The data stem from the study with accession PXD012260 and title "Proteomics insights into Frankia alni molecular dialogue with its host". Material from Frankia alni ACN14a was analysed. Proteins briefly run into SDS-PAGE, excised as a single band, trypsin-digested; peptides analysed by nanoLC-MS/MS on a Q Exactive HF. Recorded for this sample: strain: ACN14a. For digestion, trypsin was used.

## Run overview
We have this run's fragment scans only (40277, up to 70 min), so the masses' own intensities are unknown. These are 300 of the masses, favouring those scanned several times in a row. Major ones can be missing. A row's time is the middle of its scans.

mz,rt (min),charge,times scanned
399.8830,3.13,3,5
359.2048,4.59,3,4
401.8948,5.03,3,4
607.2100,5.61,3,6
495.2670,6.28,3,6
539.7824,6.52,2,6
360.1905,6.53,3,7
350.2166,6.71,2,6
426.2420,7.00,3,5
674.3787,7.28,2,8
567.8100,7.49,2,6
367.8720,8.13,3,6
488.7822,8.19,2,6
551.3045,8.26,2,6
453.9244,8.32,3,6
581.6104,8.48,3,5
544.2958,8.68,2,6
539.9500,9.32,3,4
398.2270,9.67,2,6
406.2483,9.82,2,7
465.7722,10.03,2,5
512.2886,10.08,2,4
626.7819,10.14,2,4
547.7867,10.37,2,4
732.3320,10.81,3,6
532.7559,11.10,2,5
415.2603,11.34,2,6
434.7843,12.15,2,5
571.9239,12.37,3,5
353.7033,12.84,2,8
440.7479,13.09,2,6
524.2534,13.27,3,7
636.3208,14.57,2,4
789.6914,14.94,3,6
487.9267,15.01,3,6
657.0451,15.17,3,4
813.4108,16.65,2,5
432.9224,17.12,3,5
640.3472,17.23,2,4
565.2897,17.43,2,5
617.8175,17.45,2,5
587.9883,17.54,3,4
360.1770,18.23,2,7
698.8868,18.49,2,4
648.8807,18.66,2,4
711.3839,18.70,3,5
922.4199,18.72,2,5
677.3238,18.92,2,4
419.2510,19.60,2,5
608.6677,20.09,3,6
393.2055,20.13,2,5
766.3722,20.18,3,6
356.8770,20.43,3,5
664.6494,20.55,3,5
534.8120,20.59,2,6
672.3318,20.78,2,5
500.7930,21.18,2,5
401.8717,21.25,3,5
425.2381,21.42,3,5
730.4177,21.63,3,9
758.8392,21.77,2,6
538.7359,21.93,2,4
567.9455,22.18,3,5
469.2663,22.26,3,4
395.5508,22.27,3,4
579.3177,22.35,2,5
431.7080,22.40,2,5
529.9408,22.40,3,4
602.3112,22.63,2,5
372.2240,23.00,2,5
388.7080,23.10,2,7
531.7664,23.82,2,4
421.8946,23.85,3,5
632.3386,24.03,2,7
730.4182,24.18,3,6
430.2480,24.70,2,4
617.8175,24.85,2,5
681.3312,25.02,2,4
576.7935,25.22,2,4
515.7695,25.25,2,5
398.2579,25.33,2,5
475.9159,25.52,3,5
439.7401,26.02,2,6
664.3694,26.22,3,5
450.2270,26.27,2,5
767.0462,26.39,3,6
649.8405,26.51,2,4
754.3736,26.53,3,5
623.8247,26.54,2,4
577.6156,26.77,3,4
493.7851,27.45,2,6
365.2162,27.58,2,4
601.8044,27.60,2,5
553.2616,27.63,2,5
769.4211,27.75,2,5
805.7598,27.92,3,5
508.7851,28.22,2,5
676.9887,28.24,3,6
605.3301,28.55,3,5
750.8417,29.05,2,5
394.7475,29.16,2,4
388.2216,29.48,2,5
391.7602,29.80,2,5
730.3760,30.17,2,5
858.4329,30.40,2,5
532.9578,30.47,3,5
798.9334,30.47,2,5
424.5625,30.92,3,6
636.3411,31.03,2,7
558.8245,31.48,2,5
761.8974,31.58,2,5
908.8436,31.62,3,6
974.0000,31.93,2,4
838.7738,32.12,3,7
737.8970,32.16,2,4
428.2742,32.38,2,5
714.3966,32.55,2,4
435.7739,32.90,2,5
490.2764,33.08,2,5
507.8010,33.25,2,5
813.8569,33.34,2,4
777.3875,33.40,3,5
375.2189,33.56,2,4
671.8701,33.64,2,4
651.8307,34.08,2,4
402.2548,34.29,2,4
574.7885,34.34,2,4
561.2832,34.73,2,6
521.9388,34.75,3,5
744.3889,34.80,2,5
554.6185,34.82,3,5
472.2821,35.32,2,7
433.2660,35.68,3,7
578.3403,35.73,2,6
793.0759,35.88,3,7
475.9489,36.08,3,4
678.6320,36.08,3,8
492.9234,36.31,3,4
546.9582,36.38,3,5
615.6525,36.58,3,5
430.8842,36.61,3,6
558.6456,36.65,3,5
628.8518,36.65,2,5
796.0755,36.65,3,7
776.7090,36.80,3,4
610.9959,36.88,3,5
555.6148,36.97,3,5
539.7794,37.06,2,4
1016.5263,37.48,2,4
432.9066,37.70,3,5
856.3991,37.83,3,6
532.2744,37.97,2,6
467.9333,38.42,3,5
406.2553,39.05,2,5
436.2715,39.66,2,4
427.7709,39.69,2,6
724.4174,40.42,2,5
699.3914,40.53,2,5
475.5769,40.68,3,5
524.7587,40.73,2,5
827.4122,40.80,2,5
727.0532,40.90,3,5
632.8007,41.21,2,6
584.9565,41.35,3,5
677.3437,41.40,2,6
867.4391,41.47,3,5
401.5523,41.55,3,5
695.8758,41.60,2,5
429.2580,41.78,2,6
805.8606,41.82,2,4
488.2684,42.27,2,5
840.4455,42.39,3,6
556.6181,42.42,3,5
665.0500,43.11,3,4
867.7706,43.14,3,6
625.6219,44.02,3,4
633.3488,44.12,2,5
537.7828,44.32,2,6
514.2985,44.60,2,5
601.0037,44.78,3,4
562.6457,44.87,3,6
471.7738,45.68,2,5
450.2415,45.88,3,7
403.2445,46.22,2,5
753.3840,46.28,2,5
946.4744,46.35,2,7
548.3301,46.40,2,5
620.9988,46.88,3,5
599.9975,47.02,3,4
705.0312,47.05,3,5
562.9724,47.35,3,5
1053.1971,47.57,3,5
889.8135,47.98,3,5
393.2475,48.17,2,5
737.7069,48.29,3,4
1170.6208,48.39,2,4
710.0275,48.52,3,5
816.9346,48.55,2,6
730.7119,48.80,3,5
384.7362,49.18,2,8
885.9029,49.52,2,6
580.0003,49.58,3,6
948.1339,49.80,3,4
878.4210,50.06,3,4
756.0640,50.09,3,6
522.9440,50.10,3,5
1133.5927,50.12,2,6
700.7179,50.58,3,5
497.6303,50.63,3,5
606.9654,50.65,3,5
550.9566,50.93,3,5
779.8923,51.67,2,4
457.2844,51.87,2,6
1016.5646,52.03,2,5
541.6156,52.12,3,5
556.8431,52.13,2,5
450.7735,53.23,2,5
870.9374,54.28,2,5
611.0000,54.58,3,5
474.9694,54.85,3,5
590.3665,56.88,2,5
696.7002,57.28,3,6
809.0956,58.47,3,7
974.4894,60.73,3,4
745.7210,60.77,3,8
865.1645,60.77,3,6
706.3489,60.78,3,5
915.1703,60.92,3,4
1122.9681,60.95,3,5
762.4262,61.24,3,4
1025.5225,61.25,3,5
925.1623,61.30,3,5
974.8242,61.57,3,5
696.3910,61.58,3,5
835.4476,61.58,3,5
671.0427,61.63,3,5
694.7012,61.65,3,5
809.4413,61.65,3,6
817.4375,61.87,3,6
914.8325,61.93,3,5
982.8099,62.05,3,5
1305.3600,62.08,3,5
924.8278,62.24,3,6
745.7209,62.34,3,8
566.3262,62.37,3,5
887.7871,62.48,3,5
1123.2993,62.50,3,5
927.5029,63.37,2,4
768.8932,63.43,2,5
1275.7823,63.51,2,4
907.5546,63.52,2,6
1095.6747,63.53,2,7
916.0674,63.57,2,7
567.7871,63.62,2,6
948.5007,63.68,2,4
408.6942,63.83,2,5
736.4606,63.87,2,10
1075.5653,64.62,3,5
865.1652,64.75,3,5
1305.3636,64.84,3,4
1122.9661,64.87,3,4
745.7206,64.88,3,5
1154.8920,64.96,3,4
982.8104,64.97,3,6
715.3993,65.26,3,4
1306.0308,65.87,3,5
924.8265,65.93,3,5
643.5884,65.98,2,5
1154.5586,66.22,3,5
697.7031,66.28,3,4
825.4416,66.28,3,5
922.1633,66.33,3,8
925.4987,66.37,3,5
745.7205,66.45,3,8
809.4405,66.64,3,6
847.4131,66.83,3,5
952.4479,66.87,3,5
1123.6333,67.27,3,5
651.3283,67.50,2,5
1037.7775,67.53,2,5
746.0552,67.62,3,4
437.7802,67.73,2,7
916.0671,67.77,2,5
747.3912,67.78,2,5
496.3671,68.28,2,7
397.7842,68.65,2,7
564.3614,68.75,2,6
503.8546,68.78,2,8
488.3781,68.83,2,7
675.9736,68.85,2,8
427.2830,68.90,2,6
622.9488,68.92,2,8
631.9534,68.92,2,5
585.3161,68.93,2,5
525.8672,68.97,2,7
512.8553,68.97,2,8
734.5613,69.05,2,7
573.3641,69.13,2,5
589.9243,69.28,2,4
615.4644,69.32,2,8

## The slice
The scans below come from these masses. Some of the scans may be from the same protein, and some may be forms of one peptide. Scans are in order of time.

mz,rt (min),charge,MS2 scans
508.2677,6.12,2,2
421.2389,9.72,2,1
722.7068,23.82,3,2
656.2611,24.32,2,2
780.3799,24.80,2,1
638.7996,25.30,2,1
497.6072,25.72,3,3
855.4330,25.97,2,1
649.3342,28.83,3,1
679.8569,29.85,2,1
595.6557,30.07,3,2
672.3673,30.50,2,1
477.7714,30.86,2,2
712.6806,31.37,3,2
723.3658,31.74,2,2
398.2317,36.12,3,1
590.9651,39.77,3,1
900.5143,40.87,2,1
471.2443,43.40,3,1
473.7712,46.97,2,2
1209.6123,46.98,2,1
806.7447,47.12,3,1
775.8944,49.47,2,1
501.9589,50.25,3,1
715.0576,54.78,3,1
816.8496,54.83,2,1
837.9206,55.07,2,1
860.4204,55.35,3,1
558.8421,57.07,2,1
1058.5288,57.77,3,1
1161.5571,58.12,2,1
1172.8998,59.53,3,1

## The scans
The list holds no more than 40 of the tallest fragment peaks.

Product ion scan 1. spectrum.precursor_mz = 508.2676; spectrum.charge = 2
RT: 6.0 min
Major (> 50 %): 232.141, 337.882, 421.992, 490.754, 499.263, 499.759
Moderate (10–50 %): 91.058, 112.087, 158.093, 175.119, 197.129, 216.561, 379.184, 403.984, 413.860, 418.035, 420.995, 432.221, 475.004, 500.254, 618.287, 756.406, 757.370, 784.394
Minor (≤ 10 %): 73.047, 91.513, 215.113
Interpretation: QLRGEAEGR
Estimated probability: 85%
Source protein: Thiolase (FRAAL3420, Q0RK94)
Fragment matches: 175.119 (y1), 232.141 (y2), 432.221 (y4), 618.287 (y6), 784.394 (b7), 158.093 (y1-NH3), 215.113 (y2-NH3), 757.370 (y7-NH3), 379.184 (y7-NH3²⁺), 756.406 (a7), 499.263 (precursor-H2O²⁺), 499.759 (precursor-NH3²⁺), 112.087 (imm R-NH3)

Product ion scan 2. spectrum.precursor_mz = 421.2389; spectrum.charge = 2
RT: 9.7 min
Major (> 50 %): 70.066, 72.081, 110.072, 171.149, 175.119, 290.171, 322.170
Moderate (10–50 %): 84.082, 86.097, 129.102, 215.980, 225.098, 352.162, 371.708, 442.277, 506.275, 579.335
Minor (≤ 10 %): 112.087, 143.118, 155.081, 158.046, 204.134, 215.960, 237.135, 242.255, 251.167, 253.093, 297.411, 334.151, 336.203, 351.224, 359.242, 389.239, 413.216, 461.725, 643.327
Interpretation: VVHM[+15.9949]ALR
Estimated probability: 99%
Source protein: Thiolase, lipid-transfer protein (FRAAL3848, Q0RJ24)
Fragment matches: 175.119 (y1), 359.242 (y3), 506.275 (y4), 643.327 (y5), 322.170 (y5²⁺), 371.708 (y6²⁺), 336.203 (b3), 442.277 (y4-CH4SO), 579.335 (y5-CH4SO), 290.171 (y5-CH4SO²⁺), 171.149 (a2), 389.239 (precursor-CH4SO²⁺), 237.135 (int. VH), 72.081 (imm V), 86.097 (imm L/I), 110.072 (imm H), 112.087 (imm R-NH3)

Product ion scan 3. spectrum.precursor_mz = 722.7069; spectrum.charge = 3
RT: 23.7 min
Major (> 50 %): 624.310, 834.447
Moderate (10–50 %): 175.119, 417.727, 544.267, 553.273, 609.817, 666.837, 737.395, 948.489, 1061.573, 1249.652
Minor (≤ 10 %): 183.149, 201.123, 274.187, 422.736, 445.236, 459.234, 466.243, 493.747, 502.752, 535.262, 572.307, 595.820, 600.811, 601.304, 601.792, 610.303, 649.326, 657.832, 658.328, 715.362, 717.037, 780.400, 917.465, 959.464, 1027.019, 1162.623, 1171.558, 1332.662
Interpretation: ISEKNHAHSTLNPLASYQR
Estimated probability: 99%
Source protein: Thiolase, lipid-transfer protein (FRAAL3848, Q0RJ24)
Fragment matches: 175.119 (y1), 466.243 (y3), 553.273 (y4), 624.310 (y5), 737.395 (y6), 834.447 (y7), 417.727 (y7²⁺), 948.489 (y8), 1061.573 (y9), 1162.623 (y10), 1249.652 (y11), 1027.019 (y18²⁺), 201.123 (b2), 572.307 (b5), 780.400 (b7), 917.465 (b8), 459.234 (b8²⁺), 502.752 (b9²⁺), 609.817 (b11²⁺), 1332.662 (b12), 666.837 (b12²⁺), 715.362 (b13²⁺), 535.262 (y4-H2O), 493.747 (b9-H2O²⁺), 544.267 (b10-H2O²⁺), 600.811 (b11-H2O²⁺), 601.304 (b11-NH3²⁺), 657.832 (b12-H2O²⁺), 658.328 (b12-NH3²⁺), 717.037 (precursor-NH3³⁺)

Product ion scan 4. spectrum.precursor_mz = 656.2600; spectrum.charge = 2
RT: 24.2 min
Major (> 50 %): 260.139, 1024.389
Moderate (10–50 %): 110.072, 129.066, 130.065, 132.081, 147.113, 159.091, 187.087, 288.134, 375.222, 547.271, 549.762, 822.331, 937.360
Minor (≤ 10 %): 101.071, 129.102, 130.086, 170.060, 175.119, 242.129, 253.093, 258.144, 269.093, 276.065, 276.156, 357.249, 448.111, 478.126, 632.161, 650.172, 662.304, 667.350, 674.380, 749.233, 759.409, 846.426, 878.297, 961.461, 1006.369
Interpretation: TWSDC[+57.0215]DGDVEK
Estimated probability: 99%
Source protein: Epoxide hydrolase (FRAAL3740, Q0RJC9)
Fragment matches: 147.113 (y1), 276.156 (y2), 375.222 (y3), 547.271 (y5), 662.304 (y6), 822.331 (y7), 937.360 (y8), 1024.389 (y9), 288.134 (b2), 129.102 (y1-H2O), 130.086 (y1-NH3), 258.144 (y2-H2O), 1006.369 (y9-H2O), 260.139 (a2), 276.065 (int. DC[+57.0215]), 448.111 (int. DC[+57.0215]DG), 478.126 (int. SDC[+57.0215]D), 159.091 (imm W)

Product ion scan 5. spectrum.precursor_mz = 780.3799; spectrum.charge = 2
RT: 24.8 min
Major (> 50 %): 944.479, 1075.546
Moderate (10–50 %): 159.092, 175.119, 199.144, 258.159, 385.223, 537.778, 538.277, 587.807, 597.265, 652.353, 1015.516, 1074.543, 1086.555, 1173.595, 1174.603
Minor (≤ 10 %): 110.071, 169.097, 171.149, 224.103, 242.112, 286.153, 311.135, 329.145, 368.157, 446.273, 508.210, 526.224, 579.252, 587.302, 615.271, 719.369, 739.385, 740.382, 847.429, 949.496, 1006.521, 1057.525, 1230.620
Interpretation: SGPSGSAAPGASADSLAR selected as M+1
Estimated probability: 99%
Source protein: High-affinity branched-chain amino acid transport protein (ABC superfamily, membrane) (braE, Q0RSR0)
Fragment matches: 175.119 (y1), 446.273 (y4), 719.369 (y7), 847.429 (y9), 944.479 (y10), 1015.516 (y11), 1086.555 (y12), 1173.595 (y13), 587.302 (y13²⁺), 1230.620 (y14), 242.112 (b3), 329.145 (b4), 615.271 (b8), 224.103 (b3-H2O), 311.135 (b4-H2O), 368.157 (b5-H2O), 526.224 (b7-H2O), 597.265 (b8-H2O), 169.097 (int. AP), 587.807 (y13²⁺ 13C), 1174.603 (y13 13C)

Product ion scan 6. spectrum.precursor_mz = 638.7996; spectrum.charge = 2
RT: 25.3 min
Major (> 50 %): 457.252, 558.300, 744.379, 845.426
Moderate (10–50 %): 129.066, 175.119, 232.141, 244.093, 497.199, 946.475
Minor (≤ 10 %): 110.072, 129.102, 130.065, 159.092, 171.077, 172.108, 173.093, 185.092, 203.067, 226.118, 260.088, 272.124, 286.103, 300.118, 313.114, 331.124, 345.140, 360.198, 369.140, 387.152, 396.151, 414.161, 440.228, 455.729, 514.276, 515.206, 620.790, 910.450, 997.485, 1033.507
Interpretation: AGDSTTWTPQGR
Estimated probability: 99%
Source protein: Thiolase, lipid-transfer protein (FRAAL3848, Q0RJ24)
Fragment matches: 175.119 (y1), 232.141 (y2), 360.198 (y3), 457.252 (y4), 558.300 (y5), 744.379 (y6), 845.426 (y7), 946.475 (y8), 1033.507 (y9), 129.066 (b2), 244.093 (b3), 331.124 (b4), 440.228 (y4-NH3), 313.114 (b4-H2O), 414.161 (b5-H2O), 515.206 (b6-H2O), 203.067 (int. DS), 226.118 (int. PQ), 260.088 (int. GDS), 159.092 (imm W)

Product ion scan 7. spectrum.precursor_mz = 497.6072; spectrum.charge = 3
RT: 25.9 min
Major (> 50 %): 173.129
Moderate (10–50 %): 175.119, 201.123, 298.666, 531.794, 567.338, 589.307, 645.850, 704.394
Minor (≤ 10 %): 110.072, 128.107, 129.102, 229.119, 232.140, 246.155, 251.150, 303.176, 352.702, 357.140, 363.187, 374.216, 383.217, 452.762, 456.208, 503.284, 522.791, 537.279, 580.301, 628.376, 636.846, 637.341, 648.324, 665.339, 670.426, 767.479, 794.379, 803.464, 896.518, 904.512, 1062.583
Interpretation: TVIDGTTVHALHAR
Estimated probability: 99%
Source protein: Epoxide hydrolase (FRAAL3740, Q0RJC9)
Fragment matches: 175.119 (y1), 246.155 (y2), 383.217 (y3), 567.338 (y5), 704.394 (y6), 352.702 (y6²⁺), 803.464 (y7), 904.512 (y8), 452.762 (y8²⁺), 503.284 (y9²⁺), 1062.583 (y10), 531.794 (y10²⁺), 589.307 (y11²⁺), 645.850 (y12²⁺), 201.123 (b2), 522.791 (y10-H2O²⁺), 580.301 (y11-H2O²⁺), 636.846 (y12-H2O²⁺), 637.341 (y12-NH3²⁺), 173.129 (a2), 229.119 (int. ID), 251.150 (int. LH), 110.072 (imm H)

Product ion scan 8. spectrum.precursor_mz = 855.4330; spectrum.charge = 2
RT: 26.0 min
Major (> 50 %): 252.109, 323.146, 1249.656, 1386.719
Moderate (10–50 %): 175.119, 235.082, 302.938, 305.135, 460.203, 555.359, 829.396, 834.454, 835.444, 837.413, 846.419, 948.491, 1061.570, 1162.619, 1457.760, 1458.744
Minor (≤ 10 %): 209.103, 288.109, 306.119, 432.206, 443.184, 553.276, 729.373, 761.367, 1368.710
Interpretation: NHAHSTLNPLASYQR selected as M+1
Estimated probability: 99%
Source protein: Thiolase, lipid-transfer protein (FRAAL3848, Q0RJ24)
Fragment matches: 175.119 (y1), 553.276 (y4), 834.454 (y7), 948.491 (y8), 1061.570 (y9), 1162.619 (y10), 1249.656 (y11), 1386.719 (y12), 1457.760 (y13), 729.373 (y13²⁺), 252.109 (b2), 323.146 (b3), 460.203 (b4), 761.367 (b7), 1368.710 (y12-H2O), 235.082 (b2-NH3), 305.135 (b3-H2O), 306.119 (b3-NH3), 443.184 (b4-NH3), 846.419 (precursor-NH3²⁺), 209.103 (int. HA)

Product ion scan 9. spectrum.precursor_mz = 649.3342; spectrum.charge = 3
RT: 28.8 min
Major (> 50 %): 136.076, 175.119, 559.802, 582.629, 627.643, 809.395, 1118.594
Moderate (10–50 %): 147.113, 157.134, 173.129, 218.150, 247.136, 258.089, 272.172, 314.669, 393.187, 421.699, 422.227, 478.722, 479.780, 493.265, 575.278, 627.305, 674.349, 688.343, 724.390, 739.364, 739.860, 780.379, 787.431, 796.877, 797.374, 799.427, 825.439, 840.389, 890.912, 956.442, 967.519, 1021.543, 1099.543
Interpretation: SLKGGGAPC[+57.0215]PPHLVGEVDR
Estimated probability: 90%
Source protein: Cyclohex-1-ene-1-carboxylate:CoA ligase (FRAAL3497, Q0RK20)
Fragment matches: 175.119 (y1), 575.278 (y5), 674.349 (y6), 787.431 (y7), 1021.543 (y9), 1118.594 (y10), 559.802 (y10²⁺), 688.343 (y12²⁺), 809.395 (y16²⁺), 582.629 (y17³⁺), 173.129 (a2)

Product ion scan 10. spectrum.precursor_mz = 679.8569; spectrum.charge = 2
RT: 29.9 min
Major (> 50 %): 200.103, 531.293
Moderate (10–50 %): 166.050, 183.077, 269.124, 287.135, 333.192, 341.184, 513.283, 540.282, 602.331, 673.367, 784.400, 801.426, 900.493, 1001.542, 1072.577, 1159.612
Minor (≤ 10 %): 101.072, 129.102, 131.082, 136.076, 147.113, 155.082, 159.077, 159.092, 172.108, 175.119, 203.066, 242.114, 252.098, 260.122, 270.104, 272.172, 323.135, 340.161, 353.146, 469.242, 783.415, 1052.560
Interpretation: AQSATVQAAPTWK
Estimated probability: 99%
Source protein: Universal stress protein (uspA, Q0RSF9)
Fragment matches: 147.113 (y1), 333.192 (y2), 531.293 (y4), 602.331 (y5), 673.367 (y6), 801.426 (y7), 900.493 (y8), 1001.542 (y9), 1072.577 (y10), 1159.612 (y11), 200.103 (b2), 287.135 (b3), 129.102 (y1-H2O), 513.283 (y4-H2O), 783.415 (y7-H2O), 784.400 (y7-NH3), 183.077 (b2-NH3), 269.124 (b3-H2O), 340.161 (b4-H2O), 540.282 (b6-H2O), 172.108 (a2), 131.082 (int. SA-CO), 159.077 (int. SA), 242.114 (int. SAT-H2O), 260.122 (int. SAT), 341.184 (int. AAPT), 101.072 (imm Q), 159.092 (imm W)

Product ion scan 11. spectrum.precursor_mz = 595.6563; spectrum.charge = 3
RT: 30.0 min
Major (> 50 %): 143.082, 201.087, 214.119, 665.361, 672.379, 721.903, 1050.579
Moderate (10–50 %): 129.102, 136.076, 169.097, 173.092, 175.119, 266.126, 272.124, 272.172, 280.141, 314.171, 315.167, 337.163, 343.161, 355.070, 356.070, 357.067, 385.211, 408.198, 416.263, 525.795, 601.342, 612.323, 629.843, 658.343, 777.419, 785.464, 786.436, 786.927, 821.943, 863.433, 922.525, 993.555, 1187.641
Interpretation: AAAEIAAHGAHLANAAGLR
Estimated probability: 99%
Source protein: Universal stress protein (uspA, Q0RSF9)
Fragment matches: 175.119 (y1), 416.263 (y4), 601.342 (y6), 672.379 (y7), 785.464 (y8), 922.525 (y9), 993.555 (y10), 1050.579 (y11), 525.795 (y11²⁺), 1187.641 (y12), 629.843 (y13²⁺), 665.361 (y14²⁺), 721.903 (y15²⁺), 821.943 (y17²⁺), 143.082 (b2), 214.119 (b3), 343.161 (b4), 863.433 (b10), 777.419 (y16-H2O²⁺), 315.167 (a4), 173.092 (int. AE-CO), 201.087 (int. AE), 266.126 (int. AHG), 272.124 (int. AAE), 280.141 (int. AAH), 314.171 (int. AEI), 337.163 (int. AAHG), 385.211 (int. AAEI)

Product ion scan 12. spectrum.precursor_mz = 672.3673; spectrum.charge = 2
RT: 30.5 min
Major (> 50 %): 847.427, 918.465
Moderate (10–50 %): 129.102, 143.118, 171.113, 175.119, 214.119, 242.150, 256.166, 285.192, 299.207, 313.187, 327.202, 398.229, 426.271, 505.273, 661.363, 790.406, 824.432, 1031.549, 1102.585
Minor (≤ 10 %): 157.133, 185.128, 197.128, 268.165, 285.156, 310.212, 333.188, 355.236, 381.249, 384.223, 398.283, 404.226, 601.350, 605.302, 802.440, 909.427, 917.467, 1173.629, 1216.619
Interpretation: VAAALAGEGVTAGTR
Estimated probability: 99%
Source protein: Cyclohex-1-ene-1-carboxylate:CoA ligase (FRAAL3497, Q0RK20)
Fragment matches: 175.119 (y1), 333.188 (y3), 404.226 (y4), 505.273 (y5), 661.363 (y7), 790.406 (y8), 847.427 (y9), 918.465 (y10), 1031.549 (y11), 1102.585 (y12), 1173.629 (y13), 171.113 (b2), 242.150 (b3), 313.187 (b4), 426.271 (b5), 143.118 (a2), 285.192 (a4), 157.133 (int. AL-CO), 185.128 (int. AL), 214.119 (int. AAA), 256.166 (int. AAL), 327.202 (int. AAAL)

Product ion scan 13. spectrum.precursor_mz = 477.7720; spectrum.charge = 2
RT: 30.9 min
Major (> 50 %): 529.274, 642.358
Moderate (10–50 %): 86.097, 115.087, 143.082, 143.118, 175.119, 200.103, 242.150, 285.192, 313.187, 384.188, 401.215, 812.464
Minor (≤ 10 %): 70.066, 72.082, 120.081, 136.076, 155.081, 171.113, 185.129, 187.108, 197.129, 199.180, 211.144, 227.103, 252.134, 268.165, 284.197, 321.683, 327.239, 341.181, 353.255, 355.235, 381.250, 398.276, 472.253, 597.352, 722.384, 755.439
Interpretation: AAGLLGAPER
Estimated probability: 99%
Source protein: Epoxide hydrolase (FRAAL3740, Q0RJC9)
Fragment matches: 175.119 (y1), 401.215 (y3), 472.253 (y4), 529.274 (y5), 642.358 (y6), 321.683 (y6²⁺), 755.439 (y7), 812.464 (y8), 143.082 (b2), 200.103 (b3), 313.187 (b4), 384.188 (y3-NH3), 115.087 (a2), 285.192 (a4), 143.118 (int. GL-CO), 171.113 (int. GL), 227.103 (int. PE), 242.150 (int. AGL), 284.197 (int. GLL), 355.235 (int. AGLL), 70.066 (imm P), 86.097 (imm L/I)

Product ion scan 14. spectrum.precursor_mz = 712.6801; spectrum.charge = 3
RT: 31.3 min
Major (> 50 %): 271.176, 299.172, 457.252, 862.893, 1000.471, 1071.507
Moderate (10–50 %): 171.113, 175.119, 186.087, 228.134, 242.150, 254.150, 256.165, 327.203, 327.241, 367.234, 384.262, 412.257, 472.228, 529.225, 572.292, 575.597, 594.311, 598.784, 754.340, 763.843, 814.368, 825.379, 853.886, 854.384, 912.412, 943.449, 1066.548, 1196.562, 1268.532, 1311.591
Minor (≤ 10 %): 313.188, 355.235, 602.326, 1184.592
Interpretation: LGGALPTNTDGGGLSAC[+57.0215]HPGQR
Estimated probability: 99%
Source protein: Thiolase (FRAAL3420, Q0RK94)
Fragment matches: 175.119 (y1), 457.252 (y4), 594.311 (y5), 754.340 (y6), 825.379 (y7), 912.412 (y8), 1196.562 (y12), 598.784 (y12²⁺), 1311.591 (y13), 763.843 (y15²⁺), 814.368 (y16²⁺), 862.893 (y17²⁺), 171.113 (b2), 228.134 (b3), 299.172 (b4), 412.257 (b5), 853.886 (y17-H2O²⁺), 854.384 (y17-NH3²⁺), 271.176 (a4), 384.262 (a5), 186.087 (int. GQ), 529.225 (int. PTNTD)
Apparently also in the isolation window: VAALAGPEDEQAVR/2 at m/z 713.37, with 242.150 (b3), 355.235 (b4), 602.326 (y5), 943.449 (y8), 1000.471 (y9), 1071.507 (y10), 1184.592 (y11)

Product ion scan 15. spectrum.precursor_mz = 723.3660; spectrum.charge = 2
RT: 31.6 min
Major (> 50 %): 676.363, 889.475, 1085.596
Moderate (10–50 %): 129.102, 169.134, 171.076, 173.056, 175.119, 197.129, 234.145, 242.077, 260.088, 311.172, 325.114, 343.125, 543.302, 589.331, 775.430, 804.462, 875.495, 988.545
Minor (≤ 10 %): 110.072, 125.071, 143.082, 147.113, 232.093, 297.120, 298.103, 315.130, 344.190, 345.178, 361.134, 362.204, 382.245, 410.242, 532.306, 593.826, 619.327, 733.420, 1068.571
Interpretation: DGSTPVNVSGGLQSK
Estimated probability: 99%
Source protein: Thiolase, lipid-transfer protein (FRAAL3848, Q0RJ24)
Fragment matches: 147.113 (y1), 234.145 (y2), 362.204 (y3), 532.306 (y5), 589.331 (y6), 676.363 (y7), 775.430 (y8), 889.475 (y9), 988.545 (y10), 1085.596 (y11), 543.302 (y11²⁺), 593.826 (y12²⁺), 173.056 (b2), 260.088 (b3), 361.134 (b4), 129.102 (y1-H2O), 344.190 (y3-H2O), 345.178 (y3-NH3), 1068.571 (y11-NH3), 242.077 (b3-H2O), 343.125 (b4-H2O), 232.093 (a3), 169.134 (int. PV-CO), 197.129 (int. PV), 311.172 (int. PVN), 410.242 (int. PVNV)

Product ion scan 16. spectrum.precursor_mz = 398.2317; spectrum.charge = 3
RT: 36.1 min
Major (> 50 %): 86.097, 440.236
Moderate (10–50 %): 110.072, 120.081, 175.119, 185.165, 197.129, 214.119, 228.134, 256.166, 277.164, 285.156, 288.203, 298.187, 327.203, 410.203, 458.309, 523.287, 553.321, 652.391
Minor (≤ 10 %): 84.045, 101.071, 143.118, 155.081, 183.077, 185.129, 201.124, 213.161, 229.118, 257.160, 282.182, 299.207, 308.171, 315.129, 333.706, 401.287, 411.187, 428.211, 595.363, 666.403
Interpretation: QADLIVLGAHR
Estimated probability: 99%
Source protein: Universal stress protein (uspA, Q0RSF9)
Fragment matches: 175.119 (y1), 440.236 (y4), 553.321 (y5), 277.164 (y5²⁺), 652.391 (y6), 315.129 (b3), 428.211 (b4), 183.077 (b2-NH3), 410.203 (b4-H2O), 411.187 (b4-NH3), 523.287 (b5-H2O), 101.071 (a1), 185.165 (int. IV-CO), 201.124 (int. DL-CO), 213.161 (int. IV), 229.118 (int. DL), 84.045 (imm Q-NH3), 86.097 (imm L/I), 110.072 (imm H)

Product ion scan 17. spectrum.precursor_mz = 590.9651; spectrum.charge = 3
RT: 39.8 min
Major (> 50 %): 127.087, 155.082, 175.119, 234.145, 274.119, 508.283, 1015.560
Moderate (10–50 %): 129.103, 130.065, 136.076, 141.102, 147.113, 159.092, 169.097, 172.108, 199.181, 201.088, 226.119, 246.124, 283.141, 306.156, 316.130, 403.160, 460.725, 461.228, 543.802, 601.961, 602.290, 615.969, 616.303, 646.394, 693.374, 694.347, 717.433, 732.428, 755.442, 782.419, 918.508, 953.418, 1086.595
Interpretation: GPQSWEAPYGHTLISK
Estimated probability: 99%
Source protein: Thiolase (FRAAL3420, Q0RK94)
Fragment matches: 147.113 (y1), 234.145 (y2), 755.442 (y7), 918.508 (y8), 1015.560 (y9), 508.283 (y9²⁺), 1086.595 (y10), 543.802 (y10²⁺), 155.082 (b2), 283.141 (b3), 129.103 (y1-H2O), 127.087 (a2), 141.102 (int. AP-CO), 169.097 (int. AP), 201.088 (int. EA), 226.119 (int. PQ), 246.124 (int. SW-CO), 274.119 (int. SW), 316.130 (int. WE), 403.160 (int. SWE), 136.076 (imm Y), 159.092 (imm W)

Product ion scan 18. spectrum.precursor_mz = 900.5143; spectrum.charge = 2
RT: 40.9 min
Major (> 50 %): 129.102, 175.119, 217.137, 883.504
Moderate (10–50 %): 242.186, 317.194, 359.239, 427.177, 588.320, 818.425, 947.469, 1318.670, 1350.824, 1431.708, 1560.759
Interpretation: KVLRVEVMQGVSDLAR
Estimated probability: 60%
Source protein: Uncharacterized protein (FRAAL0214, Q0RU52), if the peptide is right
Fragment matches: 175.119 (y1), 359.239 (y3)

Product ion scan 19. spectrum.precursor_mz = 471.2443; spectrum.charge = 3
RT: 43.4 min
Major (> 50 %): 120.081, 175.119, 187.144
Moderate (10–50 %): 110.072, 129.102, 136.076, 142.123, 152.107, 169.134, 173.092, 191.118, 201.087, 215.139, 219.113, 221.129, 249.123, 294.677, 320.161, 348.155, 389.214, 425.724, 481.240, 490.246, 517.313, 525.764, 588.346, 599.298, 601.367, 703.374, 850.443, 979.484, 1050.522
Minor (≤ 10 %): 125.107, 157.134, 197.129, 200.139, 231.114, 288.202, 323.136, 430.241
Interpretation: LTFAEFDAKVDR
Estimated probability: 99%
Source protein: Cyclohex-1-ene-1-carboxylate:CoA ligase (FRAAL3497, Q0RK20)
Fragment matches: 175.119 (y1), 389.214 (y3), 517.313 (y4), 588.346 (y5), 294.677 (y5²⁺), 703.374 (y6), 850.443 (y7), 425.724 (y7²⁺), 979.484 (y8), 490.246 (y8²⁺), 1050.522 (y9), 525.764 (y9²⁺), 599.298 (y10²⁺), 215.139 (b2), 481.240 (y8-H2O²⁺), 197.129 (b2-H2O), 187.144 (a2), 173.092 (int. AE-CO), 191.118 (int. FA-CO), 200.139 (int. AK), 201.087 (int. AE), 219.113 (int. FA), 221.129 (int. TF-CO), 231.114 (int. TF-H2O), 249.123 (int. TF), 320.161 (int. TFA), 348.155 (int. FAE), 120.081 (imm F)

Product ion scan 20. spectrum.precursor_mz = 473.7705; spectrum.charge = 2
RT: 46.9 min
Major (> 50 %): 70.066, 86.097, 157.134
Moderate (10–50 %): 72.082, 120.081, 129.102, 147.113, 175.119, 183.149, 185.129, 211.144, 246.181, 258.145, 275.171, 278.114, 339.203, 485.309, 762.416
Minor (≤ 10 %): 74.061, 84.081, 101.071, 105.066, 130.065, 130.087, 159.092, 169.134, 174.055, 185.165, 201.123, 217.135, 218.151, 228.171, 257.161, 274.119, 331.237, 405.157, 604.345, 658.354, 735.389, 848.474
Interpretation: PLMSWIAK selected as M+1
Estimated probability: 85%
Fragment matches: 147.113 (y1), 218.151 (y2), 331.237 (y3), 604.345 (y5), 735.389 (y6), 848.474 (y7), 211.144 (b2), 129.102 (y1-H2O), 130.087 (y1-NH3), 201.123 (y2-NH3), 183.149 (a2), 70.066 (imm P), 84.081 (imm K-NH3), 86.097 (imm L/I), 159.092 (imm W)

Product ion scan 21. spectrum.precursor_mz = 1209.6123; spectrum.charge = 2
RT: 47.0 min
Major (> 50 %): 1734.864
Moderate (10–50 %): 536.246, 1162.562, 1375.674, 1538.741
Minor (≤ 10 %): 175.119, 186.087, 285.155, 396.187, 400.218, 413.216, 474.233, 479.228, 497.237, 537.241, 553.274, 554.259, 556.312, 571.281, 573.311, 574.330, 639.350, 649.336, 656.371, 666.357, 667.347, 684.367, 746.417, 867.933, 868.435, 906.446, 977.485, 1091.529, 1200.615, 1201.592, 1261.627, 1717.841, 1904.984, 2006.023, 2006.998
Interpretation: QVGQTGIPVYNVANAC[+57.0215]ATGATAVR
Estimated probability: 99%
Source protein: Thiolase, lipid-transfer protein (FRAAL3848, Q0RJ24)
Fragment matches: 175.119 (y1), 574.330 (y6), 746.417 (y8), 906.446 (y9), 977.485 (y10), 1091.529 (y11), 1162.562 (y12), 1261.627 (y13), 1375.674 (y14), 1538.741 (y15), 1734.864 (y17), 867.933 (y17²⁺), 1904.984 (y19), 2006.023 (y20), 285.155 (b3), 413.216 (b4), 571.281 (b6), 684.367 (b7), 1717.841 (y17-NH3), 396.187 (b4-NH3), 497.237 (b5-NH3), 553.274 (b6-H2O), 554.259 (b6-NH3), 666.357 (b7-H2O), 667.347 (b7-NH3), 656.371 (a7), 1200.615 (precursor-H2O²⁺), 186.087 (int. GQ), 400.218 (int. QTGI), 474.233 (int. PVYN), 868.435 (y17²⁺ 13C)

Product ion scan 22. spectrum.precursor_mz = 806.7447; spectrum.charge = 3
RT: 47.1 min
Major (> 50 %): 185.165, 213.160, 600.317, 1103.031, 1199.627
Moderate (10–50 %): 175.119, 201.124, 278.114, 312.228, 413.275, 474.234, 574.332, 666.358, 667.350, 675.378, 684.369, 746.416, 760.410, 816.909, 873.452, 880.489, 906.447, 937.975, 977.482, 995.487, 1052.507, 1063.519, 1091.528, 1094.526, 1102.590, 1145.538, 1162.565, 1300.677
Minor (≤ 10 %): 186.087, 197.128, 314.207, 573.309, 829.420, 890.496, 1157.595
Same neutral mass as scan 21, in a different charge state and at about the same time. The peaks in common include scan 21's b7, y1, y6, y8, y9, y10, y11 and y12.
Interpretation: QVGQTGIPVYNVANAC[+57.0215]ATGATAVR
Estimated probability: 90%
Source protein: Thiolase, lipid-transfer protein (FRAAL3848, Q0RJ24)
Fragment matches: 175.119 (y1), 574.332 (y6), 675.378 (y7), 746.416 (y8), 906.447 (y9), 977.482 (y10), 1091.528 (y11), 1162.565 (y12), 684.369 (b7), 880.489 (b9), 1157.595 (b11), 1145.538 (y12-NH3), 666.358 (b7-H2O), 474.234 (int. PVYN)

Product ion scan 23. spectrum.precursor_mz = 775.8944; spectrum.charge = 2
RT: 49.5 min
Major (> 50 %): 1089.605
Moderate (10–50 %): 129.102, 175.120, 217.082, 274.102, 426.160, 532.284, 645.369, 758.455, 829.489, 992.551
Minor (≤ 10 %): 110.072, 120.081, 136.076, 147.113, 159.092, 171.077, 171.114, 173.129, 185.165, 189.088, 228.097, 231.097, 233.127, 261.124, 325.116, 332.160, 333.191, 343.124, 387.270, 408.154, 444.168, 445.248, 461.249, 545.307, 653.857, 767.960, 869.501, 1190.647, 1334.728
Interpretation: TDGSTPYALIAQASR
Estimated probability: 99%
Source protein: Thiolase (FRAAL3420, Q0RK94)
Fragment matches: 175.120 (y1), 333.191 (y3), 461.249 (y4), 532.284 (y5), 645.369 (y6), 758.455 (y7), 829.489 (y8), 992.551 (y9), 1089.605 (y10), 545.307 (y10²⁺), 1190.647 (y11), 1334.728 (y13), 217.082 (b2), 274.102 (b3), 343.124 (b4-H2O), 444.168 (b5-H2O), 189.088 (a2), 233.127 (int. PY-CO), 261.124 (int. PY), 332.160 (int. PYA), 445.248 (int. PYAL), 136.076 (imm Y)

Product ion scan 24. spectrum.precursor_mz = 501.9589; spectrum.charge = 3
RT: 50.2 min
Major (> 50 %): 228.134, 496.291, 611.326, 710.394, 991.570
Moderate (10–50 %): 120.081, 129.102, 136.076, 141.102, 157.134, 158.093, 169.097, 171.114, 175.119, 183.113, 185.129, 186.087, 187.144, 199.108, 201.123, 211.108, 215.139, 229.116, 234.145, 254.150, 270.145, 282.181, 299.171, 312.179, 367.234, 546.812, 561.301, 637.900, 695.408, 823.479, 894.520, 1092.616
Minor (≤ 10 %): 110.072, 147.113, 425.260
Interpretation: LNAITPALVDALHR
Estimated probability: 99%
Source protein: Enoyl-CoA hydratase putative phenylacetate catabolism protein (FRAAL3968, Q0RIQ7)
Fragment matches: 175.119 (y1), 312.179 (y2), 425.260 (y3), 611.326 (y5), 710.394 (y6), 823.479 (y7), 894.520 (y8), 991.570 (y9), 1092.616 (y10), 546.812 (y10²⁺), 228.134 (b2), 299.171 (b3), 158.093 (y1-NH3), 211.108 (b2-NH3), 141.102 (int. PA-CO), 157.134 (int. AI-CO), 169.097 (int. PA), 171.114 (int. TP-CO), 185.129 (int. AI), 186.087 (int. NA), 187.144 (int. IT-CO), 199.108 (int. TP), 215.139 (int. IT), 270.145 (int. TPA), 282.181 (int. PAL), 110.072 (imm H)

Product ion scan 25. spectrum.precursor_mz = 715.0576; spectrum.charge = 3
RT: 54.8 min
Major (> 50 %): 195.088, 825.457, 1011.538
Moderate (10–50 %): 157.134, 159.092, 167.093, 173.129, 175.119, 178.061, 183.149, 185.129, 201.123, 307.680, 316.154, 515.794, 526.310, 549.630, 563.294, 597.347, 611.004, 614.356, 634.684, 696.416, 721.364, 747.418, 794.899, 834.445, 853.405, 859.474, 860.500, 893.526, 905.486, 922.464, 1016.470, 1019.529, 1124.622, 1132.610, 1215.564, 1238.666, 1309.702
Interpretation: GHPISATGIANIWEVATHLR
Estimated probability: 90%
Source protein: Thiolase, lipid-transfer protein (FRAAL3848, Q0RJ24)
Fragment matches: 175.119 (y1), 526.310 (y4), 597.347 (y5), 696.416 (y6), 825.457 (y7), 1011.538 (y8), 1124.622 (y9), 1238.666 (y10), 1309.702 (y11), 195.088 (b2), 563.294 (b6), 721.364 (b8), 834.445 (b9), 905.486 (b10), 1019.529 (b11), 1132.610 (b12), 167.093 (a2), 157.134 (int. IA-CO), 173.129 (int. IS-CO), 185.129 (int. IA), 201.123 (int. IS), 159.092 (imm W)

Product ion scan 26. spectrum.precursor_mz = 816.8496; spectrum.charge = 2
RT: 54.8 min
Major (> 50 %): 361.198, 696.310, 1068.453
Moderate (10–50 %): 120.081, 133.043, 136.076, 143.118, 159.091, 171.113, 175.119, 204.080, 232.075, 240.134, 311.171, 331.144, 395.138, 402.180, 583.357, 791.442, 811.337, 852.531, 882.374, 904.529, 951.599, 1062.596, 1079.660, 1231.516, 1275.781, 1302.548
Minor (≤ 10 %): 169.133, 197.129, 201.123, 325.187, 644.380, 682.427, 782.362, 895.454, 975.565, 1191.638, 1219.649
Interpretation: GLC[+57.0215]AYWADGYDWR
Estimated probability: 99%
Source protein: Epoxide hydrolase (FRAAL3740, Q0RJC9)
Fragment matches: 175.119 (y1), 361.198 (y2), 696.310 (y5), 811.337 (y6), 882.374 (y7), 1068.453 (y8), 1231.516 (y9), 1302.548 (y10), 171.113 (b2), 331.144 (b3), 402.180 (b4), 143.118 (a2), 204.080 (int. C[+57.0215]A-CO), 232.075 (int. C[+57.0215]A), 395.138 (int. C[+57.0215]AY), 133.043 (imm C(cam)), 136.076 (imm Y), 159.091 (imm W)
Apparently also in the isolation window: SGLTPVQVGIVPLTPR/2 at m/z 817.49, with 583.357 (y5), 682.427 (y6), 852.531 (y8), 951.599 (y9), 1079.660 (y10), 1275.781 (y12)

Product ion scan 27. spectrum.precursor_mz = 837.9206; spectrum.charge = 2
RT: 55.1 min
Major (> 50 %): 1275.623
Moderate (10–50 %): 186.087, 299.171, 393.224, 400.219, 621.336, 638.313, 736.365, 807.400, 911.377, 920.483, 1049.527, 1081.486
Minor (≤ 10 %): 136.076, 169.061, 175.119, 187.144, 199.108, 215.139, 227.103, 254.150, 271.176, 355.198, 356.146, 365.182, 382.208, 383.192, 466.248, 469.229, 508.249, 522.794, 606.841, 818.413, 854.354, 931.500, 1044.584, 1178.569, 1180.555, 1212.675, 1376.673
Interpretation: ANLTPEEIADLDFAR
Estimated probability: 99%
Source protein: Epoxide hydrolase (FRAAL3740, Q0RJC9)
Fragment matches: 175.119 (y1), 393.224 (y3), 508.249 (y4), 621.336 (y5), 736.365 (y6), 807.400 (y7), 920.483 (y8), 1049.527 (y9), 1178.569 (y10), 1275.623 (y11), 638.313 (y11²⁺), 1376.673 (y12), 186.087 (b2), 299.171 (b3), 400.219 (b4), 169.061 (b2-NH3), 382.208 (b4-H2O), 383.192 (b4-NH3), 271.176 (a3), 187.144 (int. LT-CO), 199.108 (int. TP), 215.139 (int. LT), 227.103 (int. PE), 356.146 (int. PEE), 469.229 (int. PEEI)

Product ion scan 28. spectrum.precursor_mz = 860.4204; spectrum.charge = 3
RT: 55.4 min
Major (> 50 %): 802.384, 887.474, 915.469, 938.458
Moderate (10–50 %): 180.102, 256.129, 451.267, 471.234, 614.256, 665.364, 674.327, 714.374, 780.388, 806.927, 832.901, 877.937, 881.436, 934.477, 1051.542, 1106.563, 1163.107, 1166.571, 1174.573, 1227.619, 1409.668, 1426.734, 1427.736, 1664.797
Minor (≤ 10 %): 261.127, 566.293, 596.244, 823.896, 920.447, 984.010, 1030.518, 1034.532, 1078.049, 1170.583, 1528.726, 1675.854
Interpretation: TRWTEQIPGTGWDLGTDVDYLR
Estimated probability: 99%
Source protein: Epoxide hydrolase (FRAAL3740, Q0RJC9)
Fragment matches: 451.267 (y3), 566.293 (y4), 665.364 (y5), 780.388 (y6), 881.436 (y7), 938.458 (y8), 1051.542 (y9), 1166.571 (y10), 1409.668 (y12), 1664.797 (y15), 832.901 (y15²⁺), 674.327 (b5), 802.384 (b6), 915.469 (b7), 1170.583 (b10), 1227.619 (b11), 1528.726 (b13), 920.447 (y8-H2O), 823.896 (y15-H2O²⁺), 887.474 (a7), 256.129 (int. PGT), 614.256 (int. PGTGWD)

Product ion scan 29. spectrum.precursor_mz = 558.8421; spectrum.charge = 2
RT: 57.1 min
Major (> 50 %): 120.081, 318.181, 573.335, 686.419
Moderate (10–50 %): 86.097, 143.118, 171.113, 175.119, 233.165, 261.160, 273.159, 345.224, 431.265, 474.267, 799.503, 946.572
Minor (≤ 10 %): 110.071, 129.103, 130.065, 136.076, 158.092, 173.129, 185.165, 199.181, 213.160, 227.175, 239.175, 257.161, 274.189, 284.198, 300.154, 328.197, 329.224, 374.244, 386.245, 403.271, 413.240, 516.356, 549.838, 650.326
Interpretation: GLFLIVEAVR
Estimated probability: 99%
Source protein: Thiolase (FRAAL3420, Q0RK94)
Fragment matches: 175.119 (y1), 274.189 (y2), 345.224 (y3), 474.267 (y4), 573.335 (y5), 686.419 (y6), 799.503 (y7), 946.572 (y8), 171.113 (b2), 318.181 (b3), 431.265 (b4), 158.092 (y1-NH3), 257.161 (y2-NH3), 328.197 (y3-NH3), 143.118 (a2), 403.271 (a4), 549.838 (precursor-H2O²⁺), 185.165 (int. IV-CO), 199.181 (int. LI-CO), 213.160 (int. IV), 227.175 (int. LI), 233.165 (int. LF-CO), 261.160 (int. LF), 300.154 (int. VEA), 374.244 (int. LFL), 413.240 (int. IVEA), 86.097 (imm L/I), 120.081 (imm F)

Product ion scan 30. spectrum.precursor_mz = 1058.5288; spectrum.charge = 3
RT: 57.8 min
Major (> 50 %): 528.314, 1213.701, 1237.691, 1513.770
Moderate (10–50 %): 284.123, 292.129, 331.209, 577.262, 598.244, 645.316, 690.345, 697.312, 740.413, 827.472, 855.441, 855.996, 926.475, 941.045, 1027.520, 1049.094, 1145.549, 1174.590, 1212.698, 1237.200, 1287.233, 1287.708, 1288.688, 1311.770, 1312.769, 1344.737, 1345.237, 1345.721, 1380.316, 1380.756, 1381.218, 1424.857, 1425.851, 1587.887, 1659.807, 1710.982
Interpretation: WTVQPHGGHFAALEQPELFTADVTAFFR selected as M+1
Estimated probability: 90%
Source protein: Epoxide hydrolase (FRAAL3740, Q0RJC9)
Fragment matches: 740.413 (y6), 855.441 (y7), 926.475 (y8), 1027.520 (y9), 1174.590 (y10), 1513.770 (y13), 645.316 (b12²⁺), 1659.807 (b15)

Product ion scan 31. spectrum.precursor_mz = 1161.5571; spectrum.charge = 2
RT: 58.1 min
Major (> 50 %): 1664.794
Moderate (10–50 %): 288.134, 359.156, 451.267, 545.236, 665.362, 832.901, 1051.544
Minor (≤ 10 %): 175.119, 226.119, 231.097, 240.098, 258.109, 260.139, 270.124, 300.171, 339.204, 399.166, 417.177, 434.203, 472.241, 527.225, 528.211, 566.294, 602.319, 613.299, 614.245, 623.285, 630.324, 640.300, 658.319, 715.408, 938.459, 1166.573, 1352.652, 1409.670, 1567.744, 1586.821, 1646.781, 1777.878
Against scan 28, this peptide measures about 257.14 Da lighter. Recurring here: that scan's y4, y5, y8, y9, y10, y12, y15 and y15²⁺. Shifted by that mass: that scan's b5 to 417.177 (b3 here), b6 to 545.236 (b4 here), b7 to 658.319 (b5 here).
Interpretation: WTEQIPGTGWDLGTDVDYLR
Estimated probability: 99%
Source protein: Epoxide hydrolase (FRAAL3740, Q0RJC9)
Fragment matches: 175.119 (y1), 451.267 (y3), 566.294 (y4), 665.362 (y5), 938.459 (y8), 1051.544 (y9), 1166.573 (y10), 1352.652 (y11), 1409.670 (y12), 1567.744 (y14), 1664.794 (y15), 832.901 (y15²⁺), 1777.878 (y16), 288.134 (b2), 417.177 (b3), 545.236 (b4), 658.319 (b5), 1646.781 (y15-H2O), 270.124 (b2-H2O), 399.166 (b3-H2O), 527.225 (b4-H2O), 528.211 (b4-NH3), 260.139 (a2), 630.324 (a5), 231.097 (int. TE), 240.098 (int. EQ-H2O), 258.109 (int. EQ), 339.204 (int. QIP), 359.156 (int. TEQ), 472.241 (int. TEQI)

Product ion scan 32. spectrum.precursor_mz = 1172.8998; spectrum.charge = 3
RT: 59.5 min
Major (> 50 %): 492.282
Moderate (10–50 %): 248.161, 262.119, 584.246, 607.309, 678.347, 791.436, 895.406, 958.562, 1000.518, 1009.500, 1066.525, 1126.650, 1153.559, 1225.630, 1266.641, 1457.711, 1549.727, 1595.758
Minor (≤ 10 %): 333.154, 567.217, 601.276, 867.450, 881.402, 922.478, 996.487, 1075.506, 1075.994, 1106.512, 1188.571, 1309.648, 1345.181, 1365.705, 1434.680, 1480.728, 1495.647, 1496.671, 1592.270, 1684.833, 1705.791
Interpretation: FNAGPNPEAYYRDPITIDDVLSGSMIADPFTK selected as M+2
Estimated probability: 95%
Source protein: Thiolase (FRAAL3420, Q0RK94)
Fragment matches: 248.161 (y2), 492.282 (y4), 607.309 (y5), 678.347 (y6), 791.436 (y7), 922.478 (y8), 1009.500 (y9), 1066.525 (y10), 1153.559 (y11), 1266.641 (y12), 1365.705 (y13), 1480.728 (y14), 1595.758 (y15), 1457.711 (y26²⁺), 262.119 (b2), 333.154 (b3), 601.276 (b6), 1495.647 (b13), 1705.791 (b15), 1075.506 (b19²⁺), 584.246 (b6-NH3), 895.406 (b16-NH3²⁺)

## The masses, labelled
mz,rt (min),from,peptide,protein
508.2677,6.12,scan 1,QLRGEAEGR,Thiolase (Q0RK94)
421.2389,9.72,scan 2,VVHM[+15.9949]ALR,"Thiolase, lipid-transfer protein (Q0RJ24)"
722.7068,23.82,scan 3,ISEKNHAHSTLNPLASYQR,"Thiolase, lipid-transfer protein (Q0RJ24)"
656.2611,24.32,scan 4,TWSDC[+57.0215]DGDVEK,Epoxide hydrolase (Q0RJC9)
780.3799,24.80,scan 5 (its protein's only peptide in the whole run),SGPSGSAAPGASADSLAR selected as M+1,braE (rests on one peptide)
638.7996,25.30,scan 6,AGDSTTWTPQGR,"Thiolase, lipid-transfer protein (Q0RJ24)"
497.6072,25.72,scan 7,TVIDGTTVHALHAR,Epoxide hydrolase (Q0RJC9)
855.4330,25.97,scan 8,NHAHSTLNPLASYQR selected as M+1,"Thiolase, lipid-transfer protein (Q0RJ24)"
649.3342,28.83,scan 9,SLKGGGAPC[+57.0215]PPHLVGEVDR,Cyclohex-1-ene-1-carboxylate:CoA ligase (Q0RK20)
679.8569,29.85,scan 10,AQSATVQAAPTWK,uspA
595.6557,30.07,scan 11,AAAEIAAHGAHLANAAGLR,uspA
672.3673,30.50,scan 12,VAAALAGEGVTAGTR,Cyclohex-1-ene-1-carboxylate:CoA ligase (Q0RK20)
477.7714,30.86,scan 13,AAGLLGAPER,Epoxide hydrolase (Q0RJC9)
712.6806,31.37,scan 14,LGGALPTNTDGGGLSAC[+57.0215]HPGQR,Thiolase (Q0RK94)
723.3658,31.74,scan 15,DGSTPVNVSGGLQSK,"Thiolase, lipid-transfer protein (Q0RJ24)"
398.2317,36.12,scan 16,QADLIVLGAHR,uspA
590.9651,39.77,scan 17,GPQSWEAPYGHTLISK,Thiolase (Q0RK94)
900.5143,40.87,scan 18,KVLRVEVMQGVSDLAR (uncertain),"Uncharacterized protein (Q0RU52), if the peptide is right"
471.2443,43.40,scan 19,LTFAEFDAKVDR,Cyclohex-1-ene-1-carboxylate:CoA ligase (Q0RK20)
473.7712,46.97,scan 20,PLMSWIAK selected as M+1,-
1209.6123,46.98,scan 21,QVGQTGIPVYNVANAC[+57.0215]ATGATAVR,"Thiolase, lipid-transfer protein (Q0RJ24)"
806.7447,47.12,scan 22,QVGQTGIPVYNVANAC[+57.0215]ATGATAVR,"Thiolase, lipid-transfer protein (Q0RJ24)"
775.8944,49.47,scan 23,TDGSTPYALIAQASR,Thiolase (Q0RK94)
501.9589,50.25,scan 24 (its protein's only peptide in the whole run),LNAITPALVDALHR,Enoyl-CoA hydratase putative phenylacetate catabolism protein (Q0RIQ7) (rests on one peptide)
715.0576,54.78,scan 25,GHPISATGIANIWEVATHLR,"Thiolase, lipid-transfer protein (Q0RJ24)"
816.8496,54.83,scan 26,GLC[+57.0215]AYWADGYDWR,Epoxide hydrolase (Q0RJC9)
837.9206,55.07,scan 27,ANLTPEEIADLDFAR,Epoxide hydrolase (Q0RJC9)
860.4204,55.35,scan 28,TRWTEQIPGTGWDLGTDVDYLR,Epoxide hydrolase (Q0RJC9)
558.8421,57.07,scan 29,GLFLIVEAVR,Thiolase (Q0RK94)
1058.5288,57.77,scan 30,WTVQPHGGHFAALEQPELFTADVTAFFR selected as M+1,Epoxide hydrolase (Q0RJC9)
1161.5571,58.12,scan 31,WTEQIPGTGWDLGTDVDYLR,Epoxide hydrolase (Q0RJC9)
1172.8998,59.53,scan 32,FNAGPNPEAYYRDPITIDDVLSGSMIADPFTK selected as M+2,Thiolase (Q0RK94)

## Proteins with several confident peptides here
- Scans 1, 14, 17, 23, 29 and 32: 6 peptides of Thiolase (FRAAL3420, Q0RK94). These scans cover residues 18-32, 128-143, 171-202 and 313-353 of its 381 residues.
- Scans 2, 3, 6, 8, 15, 21, 22 and 25: 7 peptides of Thiolase, lipid-transfer protein (FRAAL3848, Q0RJ24). These scans cover residues 67-97, 124-135, 177-195 and 331-365 of its 400 residues.
- Scans 4, 7, 13, 26, 27, 28, 30 and 31: 8 peptides of Epoxide hydrolase (FRAAL3740, Q0RJC9). These scans cover residues 30-64, 78-91, 218-232, 273-283, 315-324 and 356-383 of its 387 residues.
- Scans 9, 12 and 19: 3 peptides of Cyclohex-1-ene-1-carboxylate:CoA ligase (FRAAL3497, Q0RK20). These scans cover residues 63-89 and 328-346 of its 561 residues.
- Scans 10, 11 and 16: 3 peptides of Universal stress protein (uspA, Q0RSF9). These scans cover residues 72-103 and 113-123 of its 154 residues.